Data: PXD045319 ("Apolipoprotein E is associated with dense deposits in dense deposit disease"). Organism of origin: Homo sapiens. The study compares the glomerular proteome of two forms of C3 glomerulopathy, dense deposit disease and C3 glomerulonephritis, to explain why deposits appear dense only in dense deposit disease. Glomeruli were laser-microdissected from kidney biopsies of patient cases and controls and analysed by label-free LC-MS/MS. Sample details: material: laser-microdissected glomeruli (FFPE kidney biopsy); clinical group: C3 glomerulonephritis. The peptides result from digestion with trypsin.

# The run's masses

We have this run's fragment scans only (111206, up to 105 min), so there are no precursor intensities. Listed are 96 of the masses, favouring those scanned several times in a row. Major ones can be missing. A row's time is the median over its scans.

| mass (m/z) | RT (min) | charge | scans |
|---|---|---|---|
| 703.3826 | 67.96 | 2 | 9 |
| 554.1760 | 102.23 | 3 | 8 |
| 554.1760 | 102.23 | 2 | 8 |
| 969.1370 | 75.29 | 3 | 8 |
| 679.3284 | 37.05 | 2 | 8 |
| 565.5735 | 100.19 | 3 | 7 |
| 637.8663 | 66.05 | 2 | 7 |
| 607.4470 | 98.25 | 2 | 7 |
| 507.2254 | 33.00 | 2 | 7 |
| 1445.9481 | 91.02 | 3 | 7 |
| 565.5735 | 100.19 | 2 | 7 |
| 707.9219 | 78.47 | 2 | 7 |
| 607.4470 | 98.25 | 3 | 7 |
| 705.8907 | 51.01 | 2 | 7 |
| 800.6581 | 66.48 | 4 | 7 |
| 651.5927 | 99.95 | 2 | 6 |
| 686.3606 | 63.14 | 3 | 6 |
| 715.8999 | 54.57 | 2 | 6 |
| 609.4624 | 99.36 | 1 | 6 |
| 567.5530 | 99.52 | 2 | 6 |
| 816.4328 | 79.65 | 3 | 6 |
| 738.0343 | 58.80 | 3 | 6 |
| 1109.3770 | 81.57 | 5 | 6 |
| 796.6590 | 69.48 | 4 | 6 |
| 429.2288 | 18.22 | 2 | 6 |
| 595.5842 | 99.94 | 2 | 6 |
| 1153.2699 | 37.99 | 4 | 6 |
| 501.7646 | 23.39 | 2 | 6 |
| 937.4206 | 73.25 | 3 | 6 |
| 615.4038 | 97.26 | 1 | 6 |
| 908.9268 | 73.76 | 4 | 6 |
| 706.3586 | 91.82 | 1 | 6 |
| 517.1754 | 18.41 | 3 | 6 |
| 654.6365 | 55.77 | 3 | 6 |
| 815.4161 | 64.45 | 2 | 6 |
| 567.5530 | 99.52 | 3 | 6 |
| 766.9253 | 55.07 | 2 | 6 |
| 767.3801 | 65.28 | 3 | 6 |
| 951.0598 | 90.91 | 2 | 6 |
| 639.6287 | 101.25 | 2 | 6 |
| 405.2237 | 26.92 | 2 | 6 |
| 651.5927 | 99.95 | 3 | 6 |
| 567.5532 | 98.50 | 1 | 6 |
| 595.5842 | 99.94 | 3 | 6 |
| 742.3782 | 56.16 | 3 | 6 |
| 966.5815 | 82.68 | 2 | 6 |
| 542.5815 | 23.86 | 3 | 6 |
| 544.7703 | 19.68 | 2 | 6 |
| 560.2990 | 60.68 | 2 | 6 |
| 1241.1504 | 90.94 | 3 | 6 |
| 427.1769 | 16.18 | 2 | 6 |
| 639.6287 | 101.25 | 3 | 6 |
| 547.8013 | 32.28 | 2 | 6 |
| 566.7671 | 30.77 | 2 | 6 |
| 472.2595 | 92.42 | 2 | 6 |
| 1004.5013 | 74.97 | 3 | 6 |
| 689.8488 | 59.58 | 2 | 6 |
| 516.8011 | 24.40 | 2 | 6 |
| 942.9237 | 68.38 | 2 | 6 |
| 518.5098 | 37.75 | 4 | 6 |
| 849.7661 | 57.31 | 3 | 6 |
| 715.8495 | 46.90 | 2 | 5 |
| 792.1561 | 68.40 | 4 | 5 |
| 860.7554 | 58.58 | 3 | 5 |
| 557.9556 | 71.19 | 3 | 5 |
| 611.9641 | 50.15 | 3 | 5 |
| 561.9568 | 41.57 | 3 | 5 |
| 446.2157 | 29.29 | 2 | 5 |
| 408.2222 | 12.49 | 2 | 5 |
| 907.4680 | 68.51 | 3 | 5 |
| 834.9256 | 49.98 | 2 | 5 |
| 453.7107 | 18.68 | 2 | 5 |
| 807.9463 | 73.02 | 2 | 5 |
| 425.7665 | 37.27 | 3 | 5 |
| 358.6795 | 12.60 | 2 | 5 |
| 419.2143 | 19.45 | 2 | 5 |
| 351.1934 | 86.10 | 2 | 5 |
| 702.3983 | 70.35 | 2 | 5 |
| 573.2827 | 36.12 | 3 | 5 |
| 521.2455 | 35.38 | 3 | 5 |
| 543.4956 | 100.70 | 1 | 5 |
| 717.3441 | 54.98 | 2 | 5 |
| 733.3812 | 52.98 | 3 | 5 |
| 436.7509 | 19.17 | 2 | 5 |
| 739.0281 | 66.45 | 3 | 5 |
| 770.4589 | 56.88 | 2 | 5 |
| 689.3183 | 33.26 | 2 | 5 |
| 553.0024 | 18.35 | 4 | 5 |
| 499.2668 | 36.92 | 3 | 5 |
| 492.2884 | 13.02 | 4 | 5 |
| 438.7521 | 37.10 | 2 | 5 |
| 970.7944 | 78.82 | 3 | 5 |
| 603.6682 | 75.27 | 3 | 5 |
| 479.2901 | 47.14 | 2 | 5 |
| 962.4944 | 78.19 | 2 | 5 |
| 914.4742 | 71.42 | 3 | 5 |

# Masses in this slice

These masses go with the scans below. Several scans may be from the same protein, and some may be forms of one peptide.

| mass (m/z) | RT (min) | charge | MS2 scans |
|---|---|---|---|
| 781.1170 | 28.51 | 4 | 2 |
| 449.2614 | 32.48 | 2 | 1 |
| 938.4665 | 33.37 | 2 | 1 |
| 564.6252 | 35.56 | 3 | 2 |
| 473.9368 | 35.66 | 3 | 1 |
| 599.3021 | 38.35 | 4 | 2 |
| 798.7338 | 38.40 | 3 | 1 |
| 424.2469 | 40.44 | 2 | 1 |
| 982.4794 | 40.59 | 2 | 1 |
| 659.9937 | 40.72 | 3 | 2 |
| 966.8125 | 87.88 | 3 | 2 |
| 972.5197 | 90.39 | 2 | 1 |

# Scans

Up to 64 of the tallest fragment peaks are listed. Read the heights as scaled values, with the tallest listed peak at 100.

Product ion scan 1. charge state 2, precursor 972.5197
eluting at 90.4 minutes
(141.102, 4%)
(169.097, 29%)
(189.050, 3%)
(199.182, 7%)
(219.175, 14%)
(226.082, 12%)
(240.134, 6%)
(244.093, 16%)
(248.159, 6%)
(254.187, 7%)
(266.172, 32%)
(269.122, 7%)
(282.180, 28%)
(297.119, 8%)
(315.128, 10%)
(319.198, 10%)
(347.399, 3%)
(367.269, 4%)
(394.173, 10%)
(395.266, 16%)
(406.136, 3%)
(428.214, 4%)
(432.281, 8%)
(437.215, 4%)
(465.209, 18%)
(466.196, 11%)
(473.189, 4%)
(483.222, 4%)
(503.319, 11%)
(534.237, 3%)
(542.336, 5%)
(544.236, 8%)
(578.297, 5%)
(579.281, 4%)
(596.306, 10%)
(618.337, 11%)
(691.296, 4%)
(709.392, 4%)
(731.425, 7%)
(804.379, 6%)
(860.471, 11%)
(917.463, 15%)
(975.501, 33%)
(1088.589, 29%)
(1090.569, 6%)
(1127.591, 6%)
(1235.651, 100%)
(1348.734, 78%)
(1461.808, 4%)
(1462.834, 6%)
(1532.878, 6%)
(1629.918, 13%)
Annotated peaks:
y2: 248.16
y3: 319.20
y4: 432.28
y5: 503.32
y6: 618.34
y7: 731.43
y8: 860.47
y9: 975.50
y10: 1088.59
y11: 1235.65
y12: 1348.73
y13: 1461.81
y14: 1532.88
y15: 1629.92
b2: 244.09
b3: 315.13
b5: 483.22
b6: 596.31
b7: 709.39
b2-H2O: 226.08
b3-H2O: 297.12
b4-H2O: 394.17
b5-H2O: 465.21
b5-NH3: 466.20
b6-H2O: 578.30
b6-NH3: 579.28
internal AP-CO: 141.10
internal AP: 169.10
internal APA: 240.13
internal PAI: 282.18
internal PAII: 395.27
internal DEID: 473.19
internal PAIIF: 542.34
Ranked matches:
1. ENAPAIIFIDEIDAIATK - 99%
Source protein: 26S proteasome regulatory subunit 6B (PSMC4, P43686)

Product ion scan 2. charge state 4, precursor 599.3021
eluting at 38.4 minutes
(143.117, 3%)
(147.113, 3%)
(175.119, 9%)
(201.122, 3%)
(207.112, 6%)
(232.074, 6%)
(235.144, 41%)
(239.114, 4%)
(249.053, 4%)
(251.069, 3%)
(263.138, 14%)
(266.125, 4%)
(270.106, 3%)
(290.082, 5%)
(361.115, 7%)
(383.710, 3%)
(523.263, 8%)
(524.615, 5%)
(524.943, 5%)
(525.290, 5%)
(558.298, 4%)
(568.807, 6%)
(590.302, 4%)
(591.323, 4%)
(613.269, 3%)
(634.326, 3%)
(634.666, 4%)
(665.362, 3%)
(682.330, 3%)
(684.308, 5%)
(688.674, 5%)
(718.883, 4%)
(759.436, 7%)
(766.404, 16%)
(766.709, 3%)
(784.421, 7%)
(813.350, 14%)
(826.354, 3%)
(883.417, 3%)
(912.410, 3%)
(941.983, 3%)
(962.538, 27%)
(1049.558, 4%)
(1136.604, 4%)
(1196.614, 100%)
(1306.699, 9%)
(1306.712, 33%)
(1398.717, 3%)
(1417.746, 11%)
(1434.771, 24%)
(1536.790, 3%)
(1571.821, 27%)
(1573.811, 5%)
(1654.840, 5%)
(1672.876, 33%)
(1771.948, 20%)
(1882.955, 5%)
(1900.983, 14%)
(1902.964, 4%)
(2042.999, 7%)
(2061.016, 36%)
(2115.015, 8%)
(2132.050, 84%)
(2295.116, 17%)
Annotated peaks:
y1: 175.12
y4: 523.26
y6++: 383.71
y8: 962.54
y9++: 525.29
y10: 1136.60
y10++: 568.81
y12: 1306.71
y13: 1434.77
y14: 1571.82
y14+++: 524.62
y15: 1672.88
y15+++: 558.30
y16: 1771.95
y16+++: 591.32
y17: 1900.98
y17+++: 634.33
y18: 2061.02
y19: 2132.05
y20: 2295.12
b2: 263.14
y13-NH3: 1417.75
y17-H2O: 1882.96
y17-H2O++: 941.98
y18-H2O: 2043.00
y19-NH3: 2115.02
a2: 235.14
internal VT: 201.12
internal AC(cam): 232.07
internal TH: 239.11
internal HQ: 266.13
internal C(cam)E: 290.08
internal AC(cam)E: 361.12
y17+++ 13C: 634.67
Ranked matches:
1. VYAC(cam)EVTHQGLSSPVTK(me)SFNR - 90%
Source protein: Immunoglobulin kappa constant (IGKC, P01834) (or a close relative)

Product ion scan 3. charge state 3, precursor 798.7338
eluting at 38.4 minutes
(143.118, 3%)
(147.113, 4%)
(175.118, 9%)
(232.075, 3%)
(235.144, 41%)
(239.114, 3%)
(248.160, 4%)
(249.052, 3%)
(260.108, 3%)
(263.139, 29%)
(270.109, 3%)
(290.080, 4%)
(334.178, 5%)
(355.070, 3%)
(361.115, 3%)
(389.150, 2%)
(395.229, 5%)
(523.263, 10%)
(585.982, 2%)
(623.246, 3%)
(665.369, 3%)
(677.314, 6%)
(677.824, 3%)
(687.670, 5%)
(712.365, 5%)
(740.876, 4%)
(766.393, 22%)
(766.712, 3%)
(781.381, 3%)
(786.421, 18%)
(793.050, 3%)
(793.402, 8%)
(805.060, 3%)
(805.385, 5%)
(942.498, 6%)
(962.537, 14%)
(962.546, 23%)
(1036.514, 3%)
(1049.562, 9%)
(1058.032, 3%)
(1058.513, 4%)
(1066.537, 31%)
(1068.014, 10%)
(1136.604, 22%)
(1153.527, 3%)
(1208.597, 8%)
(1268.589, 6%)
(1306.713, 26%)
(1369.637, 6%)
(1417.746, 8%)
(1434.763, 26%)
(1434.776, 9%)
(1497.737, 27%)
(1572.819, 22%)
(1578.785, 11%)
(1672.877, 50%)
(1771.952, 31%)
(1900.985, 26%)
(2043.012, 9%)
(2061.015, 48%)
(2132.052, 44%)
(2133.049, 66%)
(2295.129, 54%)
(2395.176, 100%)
Same neutral mass as scan 2, at another charge and at about the same time. Shared peaks include that scan's y12, y13, y15, y16, y17, y18, y19 and y20.
Annotated peaks:
y1: 175.12
y4: 523.26
y5: 665.37
y8: 962.54
y9: 1049.56
y10: 1136.60
y12: 1306.71
y13: 1434.78
y14++: 786.42
y15: 1672.88
y16: 1771.95
y17: 1900.99
y18: 2061.02
y19: 2132.05
y19++: 1066.54
y20: 2295.13
b2: 263.14
b3: 334.18
b5: 623.25
y13-NH3: 1417.75
y17-NH3++: 942.50
y18-H2O: 2043.01
y19-NH3++: 1058.03
a2: 235.14
parent-NH3+++: 793.05
internal AC(cam): 232.08
internal TH: 239.11
internal C(cam)E: 290.08
internal AC(cam)E: 361.12
internal C(cam)EV: 389.15
y19 13C: 2133.05
Ranked matches:
1. VYAC(cam)EVTHQGLSSPVTK(me)SFNR - 90%
Source protein: Immunoglobulin kappa constant (IGKC, P01834) (or a close relative)

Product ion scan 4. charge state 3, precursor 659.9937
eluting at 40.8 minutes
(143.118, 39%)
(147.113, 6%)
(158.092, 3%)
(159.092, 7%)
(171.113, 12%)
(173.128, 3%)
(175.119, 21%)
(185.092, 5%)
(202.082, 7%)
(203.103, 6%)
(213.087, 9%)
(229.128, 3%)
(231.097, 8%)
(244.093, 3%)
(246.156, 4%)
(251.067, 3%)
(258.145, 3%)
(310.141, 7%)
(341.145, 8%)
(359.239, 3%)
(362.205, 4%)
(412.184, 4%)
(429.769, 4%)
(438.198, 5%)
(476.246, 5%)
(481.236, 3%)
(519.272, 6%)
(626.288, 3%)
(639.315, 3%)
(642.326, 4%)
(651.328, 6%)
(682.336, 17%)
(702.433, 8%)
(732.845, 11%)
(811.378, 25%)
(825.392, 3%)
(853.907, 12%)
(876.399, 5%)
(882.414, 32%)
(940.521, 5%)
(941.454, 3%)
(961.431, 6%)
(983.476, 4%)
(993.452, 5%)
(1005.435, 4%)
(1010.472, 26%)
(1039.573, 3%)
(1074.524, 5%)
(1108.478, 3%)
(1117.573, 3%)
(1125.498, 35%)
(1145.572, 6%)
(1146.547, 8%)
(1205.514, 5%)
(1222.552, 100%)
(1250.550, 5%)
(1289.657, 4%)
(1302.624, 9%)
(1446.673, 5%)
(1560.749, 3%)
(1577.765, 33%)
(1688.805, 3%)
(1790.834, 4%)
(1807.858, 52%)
Annotated peaks: none made
Ranked matches: unassigned

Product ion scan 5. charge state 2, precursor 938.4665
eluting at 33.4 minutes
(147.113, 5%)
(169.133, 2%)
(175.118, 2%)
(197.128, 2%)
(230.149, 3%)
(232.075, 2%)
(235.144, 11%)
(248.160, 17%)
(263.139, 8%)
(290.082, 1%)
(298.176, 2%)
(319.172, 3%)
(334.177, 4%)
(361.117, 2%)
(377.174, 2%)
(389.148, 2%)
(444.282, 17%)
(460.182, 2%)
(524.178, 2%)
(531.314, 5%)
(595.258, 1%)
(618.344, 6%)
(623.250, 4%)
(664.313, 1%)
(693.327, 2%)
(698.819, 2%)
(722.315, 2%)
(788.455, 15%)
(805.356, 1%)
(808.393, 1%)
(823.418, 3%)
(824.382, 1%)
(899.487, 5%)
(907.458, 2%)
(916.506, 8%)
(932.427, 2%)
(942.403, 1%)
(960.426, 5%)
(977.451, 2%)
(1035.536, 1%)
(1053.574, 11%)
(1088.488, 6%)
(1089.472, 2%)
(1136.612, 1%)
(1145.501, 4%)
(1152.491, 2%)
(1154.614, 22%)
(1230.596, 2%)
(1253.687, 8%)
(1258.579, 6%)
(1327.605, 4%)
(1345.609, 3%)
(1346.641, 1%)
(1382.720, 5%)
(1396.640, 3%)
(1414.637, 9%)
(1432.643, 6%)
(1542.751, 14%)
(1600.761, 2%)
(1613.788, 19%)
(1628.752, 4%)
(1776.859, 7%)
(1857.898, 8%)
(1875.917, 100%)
Against scan 2, the neutral mass is about 518.26 Da lighter. The peaks in common include that scan's b2. Moved by the same mass: scan 2's y8 to 444.28 (y4 here), y10 to 618.34 (y6 here), y12 to 788.46 (y8 here), y13 to 916.51 (y9 here), y14 to 1053.57 (y10 here).
Annotated peaks:
y1: 147.11
y2: 248.16
y4: 444.28
y5: 531.31
y6: 618.34
y8: 788.46
y9: 916.51
y10: 1053.57
y11: 1154.61
y12: 1253.69
y13: 1382.72
y14: 1542.75
y15: 1613.79
y16: 1776.86
b2: 263.14
b3: 334.18
b5: 623.25
b6: 722.32
b8: 960.43
b9: 1088.49
b10: 1145.50
b11: 1258.58
b12: 1345.61
b13: 1432.64
b15: 1628.75
y2-H2O: 230.15
y9-NH3: 899.49
y11-H2O: 1136.61
b7-H2O: 805.36
b8-H2O: 942.40
b12-H2O: 1327.61
b12-H2O++: 664.31
b13-H2O: 1414.64
a2: 235.14
a5: 595.26
a8: 932.43
a11: 1230.60
parent: 1875.92
internal PV-CO: 169.13
internal PV: 197.13
internal AC(cam): 232.08
internal C(cam)E: 290.08
internal PVT: 298.18
internal AC(cam)E: 361.12
internal C(cam)EV: 389.15
internal AC(cam)EV: 460.18
internal YAC(cam)E: 524.18
Ranked matches:
1. VYAC(cam)EVTHQGLSSPVTK - 99%
Source protein: Immunoglobulin kappa constant (IGKC, P01834) (or a close relative)

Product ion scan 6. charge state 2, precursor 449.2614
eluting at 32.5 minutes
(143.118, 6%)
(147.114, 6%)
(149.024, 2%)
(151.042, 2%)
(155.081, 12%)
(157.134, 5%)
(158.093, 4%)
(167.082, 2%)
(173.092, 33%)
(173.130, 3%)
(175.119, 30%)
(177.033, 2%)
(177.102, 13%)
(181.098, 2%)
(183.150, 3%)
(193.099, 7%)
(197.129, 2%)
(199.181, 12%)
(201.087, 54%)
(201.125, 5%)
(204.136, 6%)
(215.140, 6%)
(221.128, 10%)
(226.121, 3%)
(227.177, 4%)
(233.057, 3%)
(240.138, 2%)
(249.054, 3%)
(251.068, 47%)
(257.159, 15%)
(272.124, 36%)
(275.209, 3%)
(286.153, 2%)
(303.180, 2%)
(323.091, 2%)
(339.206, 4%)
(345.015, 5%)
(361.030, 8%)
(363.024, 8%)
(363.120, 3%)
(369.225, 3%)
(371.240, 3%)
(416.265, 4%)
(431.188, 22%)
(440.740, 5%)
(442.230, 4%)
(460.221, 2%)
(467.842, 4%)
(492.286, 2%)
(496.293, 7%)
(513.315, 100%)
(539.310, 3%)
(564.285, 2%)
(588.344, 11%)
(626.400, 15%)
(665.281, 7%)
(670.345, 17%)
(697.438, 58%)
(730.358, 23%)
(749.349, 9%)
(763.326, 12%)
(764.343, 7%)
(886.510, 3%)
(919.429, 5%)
Annotated peaks:
y1: 175.12
y2: 303.18
y3: 416.27
y4: 513.32
y4++: 257.16
y5: 626.40
y6: 697.44
b2: 201.09
b3: 272.12
y1-NH3: 158.09
y2-NH3: 286.15
y4-NH3: 496.29
a2: 173.09
internal PLQ: 339.21
Ranked matches:
1. AEALPLQR - 99%
Source protein: Integrin alpha-6 (ITGA6, P23229)

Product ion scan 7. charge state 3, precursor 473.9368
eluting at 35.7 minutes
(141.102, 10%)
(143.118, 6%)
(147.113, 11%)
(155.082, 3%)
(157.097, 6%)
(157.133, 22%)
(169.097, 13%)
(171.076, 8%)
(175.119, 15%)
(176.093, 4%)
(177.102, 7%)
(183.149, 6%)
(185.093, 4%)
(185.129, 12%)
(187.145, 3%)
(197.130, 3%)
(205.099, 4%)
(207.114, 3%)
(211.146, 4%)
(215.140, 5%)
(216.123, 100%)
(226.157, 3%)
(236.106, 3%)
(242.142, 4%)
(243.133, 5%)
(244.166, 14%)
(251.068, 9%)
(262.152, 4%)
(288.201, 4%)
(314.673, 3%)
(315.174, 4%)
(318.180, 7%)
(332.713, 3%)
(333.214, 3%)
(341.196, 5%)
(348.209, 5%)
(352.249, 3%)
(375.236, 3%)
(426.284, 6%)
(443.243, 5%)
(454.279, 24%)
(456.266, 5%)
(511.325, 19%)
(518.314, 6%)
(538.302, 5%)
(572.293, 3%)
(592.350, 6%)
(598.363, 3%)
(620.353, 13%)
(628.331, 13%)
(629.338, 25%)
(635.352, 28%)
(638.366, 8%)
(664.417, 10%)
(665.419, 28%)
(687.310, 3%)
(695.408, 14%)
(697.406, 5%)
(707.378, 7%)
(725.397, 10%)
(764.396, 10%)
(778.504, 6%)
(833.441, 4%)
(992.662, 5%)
Annotated peaks:
y1: 147.11
y2: 244.17
y5: 511.33
y6: 598.36
y7: 695.41
y7++: 348.21
b3: 341.20
b4: 454.28
b6: 638.37
b7: 725.40
y2-H2O: 226.16
b6-H2O: 620.35
b7-H2O: 707.38
a4: 426.28
a7: 697.41
Ranked matches:
1. RPSLPSSPSPGLPK - 99%
Source protein: Transforming growth factor beta-1-induced transcript 1 protein (TGFB1I1, O43294)
Likely co-fragmented peptide: ALEPYISR [z=2] - y1 175.12, b2 185.13, y2 262.15, y3 375.24, y4 538.30, y5 635.35, y6 764.40

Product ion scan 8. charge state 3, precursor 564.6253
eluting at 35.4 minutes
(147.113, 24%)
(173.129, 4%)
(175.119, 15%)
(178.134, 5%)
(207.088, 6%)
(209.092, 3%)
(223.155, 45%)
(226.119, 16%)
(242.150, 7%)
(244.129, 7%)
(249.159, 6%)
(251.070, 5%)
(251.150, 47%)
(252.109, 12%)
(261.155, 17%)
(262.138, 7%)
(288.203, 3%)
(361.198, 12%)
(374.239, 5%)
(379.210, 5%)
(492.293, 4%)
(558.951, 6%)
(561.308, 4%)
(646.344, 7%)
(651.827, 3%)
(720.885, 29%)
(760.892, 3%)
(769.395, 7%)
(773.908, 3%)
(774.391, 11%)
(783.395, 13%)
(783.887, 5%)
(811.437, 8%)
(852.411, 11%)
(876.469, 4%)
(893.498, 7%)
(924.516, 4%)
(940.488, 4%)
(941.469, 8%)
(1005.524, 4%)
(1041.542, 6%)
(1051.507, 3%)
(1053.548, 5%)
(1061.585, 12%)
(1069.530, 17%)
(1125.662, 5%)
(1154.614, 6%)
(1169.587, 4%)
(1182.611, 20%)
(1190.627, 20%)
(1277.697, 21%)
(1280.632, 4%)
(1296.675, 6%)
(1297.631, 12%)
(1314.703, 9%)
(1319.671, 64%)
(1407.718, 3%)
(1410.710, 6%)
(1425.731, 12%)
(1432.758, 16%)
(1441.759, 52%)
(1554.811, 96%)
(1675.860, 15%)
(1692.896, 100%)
Annotated peaks:
y1: 175.12
y7: 893.50
y9++: 561.31
y11: 1277.70
y12++: 720.89
y13: 1554.81
b2: 252.11
y7-NH3: 876.47
y13-NH3++: 769.40
parent-NH3+++: 558.95
Ranked matches:
1. HNYGVVESFTVQRR - 90%
Source protein: HLA class II histocompatibility antigen, DRB1 beta chain (HLA-DRB1, P01911)

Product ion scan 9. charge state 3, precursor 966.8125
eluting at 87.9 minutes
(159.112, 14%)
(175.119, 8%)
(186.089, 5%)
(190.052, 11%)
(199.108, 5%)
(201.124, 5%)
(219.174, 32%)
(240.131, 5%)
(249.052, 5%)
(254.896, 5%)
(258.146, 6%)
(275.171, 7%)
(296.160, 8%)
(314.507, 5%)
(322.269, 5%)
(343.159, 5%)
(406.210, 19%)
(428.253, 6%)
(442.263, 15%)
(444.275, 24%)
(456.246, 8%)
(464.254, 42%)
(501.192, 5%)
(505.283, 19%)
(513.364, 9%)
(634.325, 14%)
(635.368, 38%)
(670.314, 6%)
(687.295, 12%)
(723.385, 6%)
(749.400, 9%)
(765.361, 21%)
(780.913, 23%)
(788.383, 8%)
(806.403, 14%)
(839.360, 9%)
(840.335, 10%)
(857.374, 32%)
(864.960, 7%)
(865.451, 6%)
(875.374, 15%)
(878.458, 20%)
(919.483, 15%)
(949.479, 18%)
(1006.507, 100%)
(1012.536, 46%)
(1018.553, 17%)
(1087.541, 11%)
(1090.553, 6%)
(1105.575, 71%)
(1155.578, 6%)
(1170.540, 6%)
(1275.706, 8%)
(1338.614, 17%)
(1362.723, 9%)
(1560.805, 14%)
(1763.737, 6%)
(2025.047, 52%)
Annotated peaks:
y2: 275.17
y3: 406.21
y4: 505.28
y5: 634.33
y6: 765.36
y7: 878.46
y8: 949.48
y9: 1006.51
y10: 1105.58
y13: 1362.72
y15: 1560.81
y15++: 780.91
y17++: 864.96
y20++: 1012.54
b3: 258.15
b7: 687.30
b9: 875.37
b12: 1170.54
b14: 1338.61
y14-H2O++: 723.39
b3-H2O: 240.13
b9-H2O: 857.37
a2: 159.11
internal GQ: 186.09
internal TP: 199.11
internal TPP: 296.16
internal VADG: 343.16
internal PTSGI: 456.25
internal PPTPA: 464.25
Ranked matches:
1. SVADGQESTPPTPAPTSGIVGALMEVMQK - 99%
Source protein: Actin nucleation-promoting factor WASL (WASL, O00401)

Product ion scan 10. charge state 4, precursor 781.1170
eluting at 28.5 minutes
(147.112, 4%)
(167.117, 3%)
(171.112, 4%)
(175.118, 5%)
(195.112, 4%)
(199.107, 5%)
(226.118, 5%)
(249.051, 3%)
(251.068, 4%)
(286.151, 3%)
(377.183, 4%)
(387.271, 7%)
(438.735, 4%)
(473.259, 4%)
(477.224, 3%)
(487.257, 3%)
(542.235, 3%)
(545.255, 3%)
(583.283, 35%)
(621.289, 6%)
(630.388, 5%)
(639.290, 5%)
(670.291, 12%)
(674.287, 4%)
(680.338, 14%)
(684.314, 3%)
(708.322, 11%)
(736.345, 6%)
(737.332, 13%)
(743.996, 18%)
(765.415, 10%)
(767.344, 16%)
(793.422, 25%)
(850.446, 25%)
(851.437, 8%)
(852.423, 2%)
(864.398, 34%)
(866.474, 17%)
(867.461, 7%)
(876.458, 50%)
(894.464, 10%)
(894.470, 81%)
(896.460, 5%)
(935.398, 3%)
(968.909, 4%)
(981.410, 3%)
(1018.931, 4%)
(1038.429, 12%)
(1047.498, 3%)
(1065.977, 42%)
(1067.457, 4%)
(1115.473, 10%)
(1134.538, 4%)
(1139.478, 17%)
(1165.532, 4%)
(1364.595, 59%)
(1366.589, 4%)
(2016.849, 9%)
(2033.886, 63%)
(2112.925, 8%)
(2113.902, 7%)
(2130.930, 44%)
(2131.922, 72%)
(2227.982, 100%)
Annotated peaks:
y1: 147.11
y5: 477.22
y7: 621.29
y8: 708.32
y11: 981.41
y12: 1038.43
y13: 1139.48
y15: 1364.60
y20++: 968.91
y21: 2033.89
y22: 2130.93
y22++: 1065.98
y23: 2227.98
b2: 286.15
b5: 583.28
b6: 680.34
b7: 793.42
b8: 894.47
y15-NH3++: 674.29
y21-NH3: 2016.85
y22-H2O: 2112.93
y22-NH3: 2113.90
b8-H2O: 876.46
b8-H2O++: 438.74
b9-H2O++: 487.26
b22-NH3++: 1134.54
a8: 866.47
internal PP-CO: 167.12
internal TP-CO: 171.11
internal PP: 195.11
internal TP: 199.11
internal QP: 226.12
internal PSYGH: 542.24
internal PPSYGH: 639.29
internal PSYGHQ: 670.29
y22 13C: 2131.92
Ranked matches:
1. ERPAEPLTPPPSYGHQPQTGSGESSGASGDK - 99%
Source protein: Transforming growth factor beta-1-induced transcript 1 protein (TGFB1I1, O43294)

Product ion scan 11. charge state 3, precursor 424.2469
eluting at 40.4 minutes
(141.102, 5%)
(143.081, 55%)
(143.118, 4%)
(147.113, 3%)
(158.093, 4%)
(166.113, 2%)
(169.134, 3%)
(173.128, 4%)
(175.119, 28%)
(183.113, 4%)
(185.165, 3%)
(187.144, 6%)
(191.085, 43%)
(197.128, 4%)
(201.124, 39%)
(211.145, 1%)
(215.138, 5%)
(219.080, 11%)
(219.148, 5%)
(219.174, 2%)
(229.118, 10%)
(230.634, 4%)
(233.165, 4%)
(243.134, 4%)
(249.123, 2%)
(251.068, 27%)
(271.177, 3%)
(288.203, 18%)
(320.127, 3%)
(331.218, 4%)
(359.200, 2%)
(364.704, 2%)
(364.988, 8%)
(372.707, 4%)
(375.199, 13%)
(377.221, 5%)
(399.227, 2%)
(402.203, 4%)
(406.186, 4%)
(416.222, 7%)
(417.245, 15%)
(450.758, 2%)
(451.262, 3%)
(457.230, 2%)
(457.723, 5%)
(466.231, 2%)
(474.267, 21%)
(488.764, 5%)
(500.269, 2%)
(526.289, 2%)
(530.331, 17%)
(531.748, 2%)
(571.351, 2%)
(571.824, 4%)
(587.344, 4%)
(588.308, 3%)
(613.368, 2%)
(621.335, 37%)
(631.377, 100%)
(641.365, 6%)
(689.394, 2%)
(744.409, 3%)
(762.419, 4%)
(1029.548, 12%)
Annotated peaks:
y1: 175.12
y2: 331.22
y2++: 166.11
y6++: 377.22
y7++: 450.76
y8: 1029.55
y9++: 571.82
y1-NH3: 158.09
Ranked matches:
1. KIEFPLPDRR - 55%
Source protein: 26S proteasome regulatory subunit 6B (PSMC4, P43686), if the peptide is right

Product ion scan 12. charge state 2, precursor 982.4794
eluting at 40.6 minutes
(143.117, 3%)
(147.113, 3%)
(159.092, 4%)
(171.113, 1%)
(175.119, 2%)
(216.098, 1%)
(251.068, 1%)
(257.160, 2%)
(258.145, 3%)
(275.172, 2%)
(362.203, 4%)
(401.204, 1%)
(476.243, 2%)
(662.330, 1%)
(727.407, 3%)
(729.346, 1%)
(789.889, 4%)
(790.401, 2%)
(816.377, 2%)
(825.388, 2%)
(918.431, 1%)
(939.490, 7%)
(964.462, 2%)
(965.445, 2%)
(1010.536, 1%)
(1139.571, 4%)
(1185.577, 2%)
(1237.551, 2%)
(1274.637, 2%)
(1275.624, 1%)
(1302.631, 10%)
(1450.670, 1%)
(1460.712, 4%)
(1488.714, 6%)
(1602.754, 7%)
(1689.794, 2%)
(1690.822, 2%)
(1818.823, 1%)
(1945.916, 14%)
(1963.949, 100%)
Annotated peaks:
y1: 147.11
y2: 275.17
y3: 362.20
y4: 476.24
y5: 662.33
y6: 825.39
y10: 1237.55
y12: 1450.67
b2: 171.11
b4: 401.20
b7: 727.41
b9: 939.49
b10: 1010.54
b11: 1139.57
b12: 1302.63
b13: 1488.71
b14: 1602.75
b15: 1689.79
y2-H2O: 257.16
y2-NH3: 258.15
a2: 143.12
a12: 1274.64
a13: 1460.71
parent: 1963.95
W immonium: 159.09
Ranked matches:
1. AVTELGRPDAEYWNSQK - 99%
Source protein: HLA class II histocompatibility antigen, DRB1 beta chain (HLA-DRB1, P01911) (or a close relative)

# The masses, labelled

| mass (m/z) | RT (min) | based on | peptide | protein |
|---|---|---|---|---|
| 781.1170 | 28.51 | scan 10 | ERPAEPLTPPPSYGHQPQTGSGESSGASGDK | TGFB1I1 |
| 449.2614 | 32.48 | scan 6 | AEALPLQR | ITGA6 |
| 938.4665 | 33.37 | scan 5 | VYAC(cam)EVTHQGLSSPVTK | IGKC (or a close relative) |
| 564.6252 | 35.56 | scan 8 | HNYGVVESFTVQRR | HLA-DRB1 |
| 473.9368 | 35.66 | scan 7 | RPSLPSSPSPGLPK | TGFB1I1 |
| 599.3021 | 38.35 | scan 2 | VYAC(cam)EVTHQGLSSPVTK(me)SFNR | IGKC (or a close relative) |
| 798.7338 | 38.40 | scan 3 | VYAC(cam)EVTHQGLSSPVTK(me)SFNR | IGKC (or a close relative) |
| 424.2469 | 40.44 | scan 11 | KIEFPLPDRR (uncertain) | PSMC4, if the peptide is right |
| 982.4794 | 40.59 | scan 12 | AVTELGRPDAEYWNSQK | HLA-DRB1 (or a close relative) |
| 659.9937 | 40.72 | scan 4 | not assigned | - |
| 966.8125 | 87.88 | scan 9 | SVADGQESTPPTPAPTSGIVGALMEVMQK | WASL |
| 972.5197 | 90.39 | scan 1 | ENAPAIIFIDEIDAIATK | PSMC4 |

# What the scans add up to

- Scans 2, 3 and 5: 2 peptides of Immunoglobulin kappa constant (IGKC, P01834). These scans cover residues 84-104 of its 107 residues. Each could also come from a close relative.
- Scans 7 and 10: 2 peptides of Transforming growth factor beta-1-induced transcript 1 protein (TGFB1I1, O43294). These scans cover residues 26-56 and 135-148 of its 461 residues.
- Scans 8 and 12: 2 peptides of HLA class II histocompatibility antigen, DRB1 beta chain (HLA-DRB1, P01911). These scans cover residues 78-94 and 110-123 of its 266 residues. 1 of the peptides could also come from a close relative.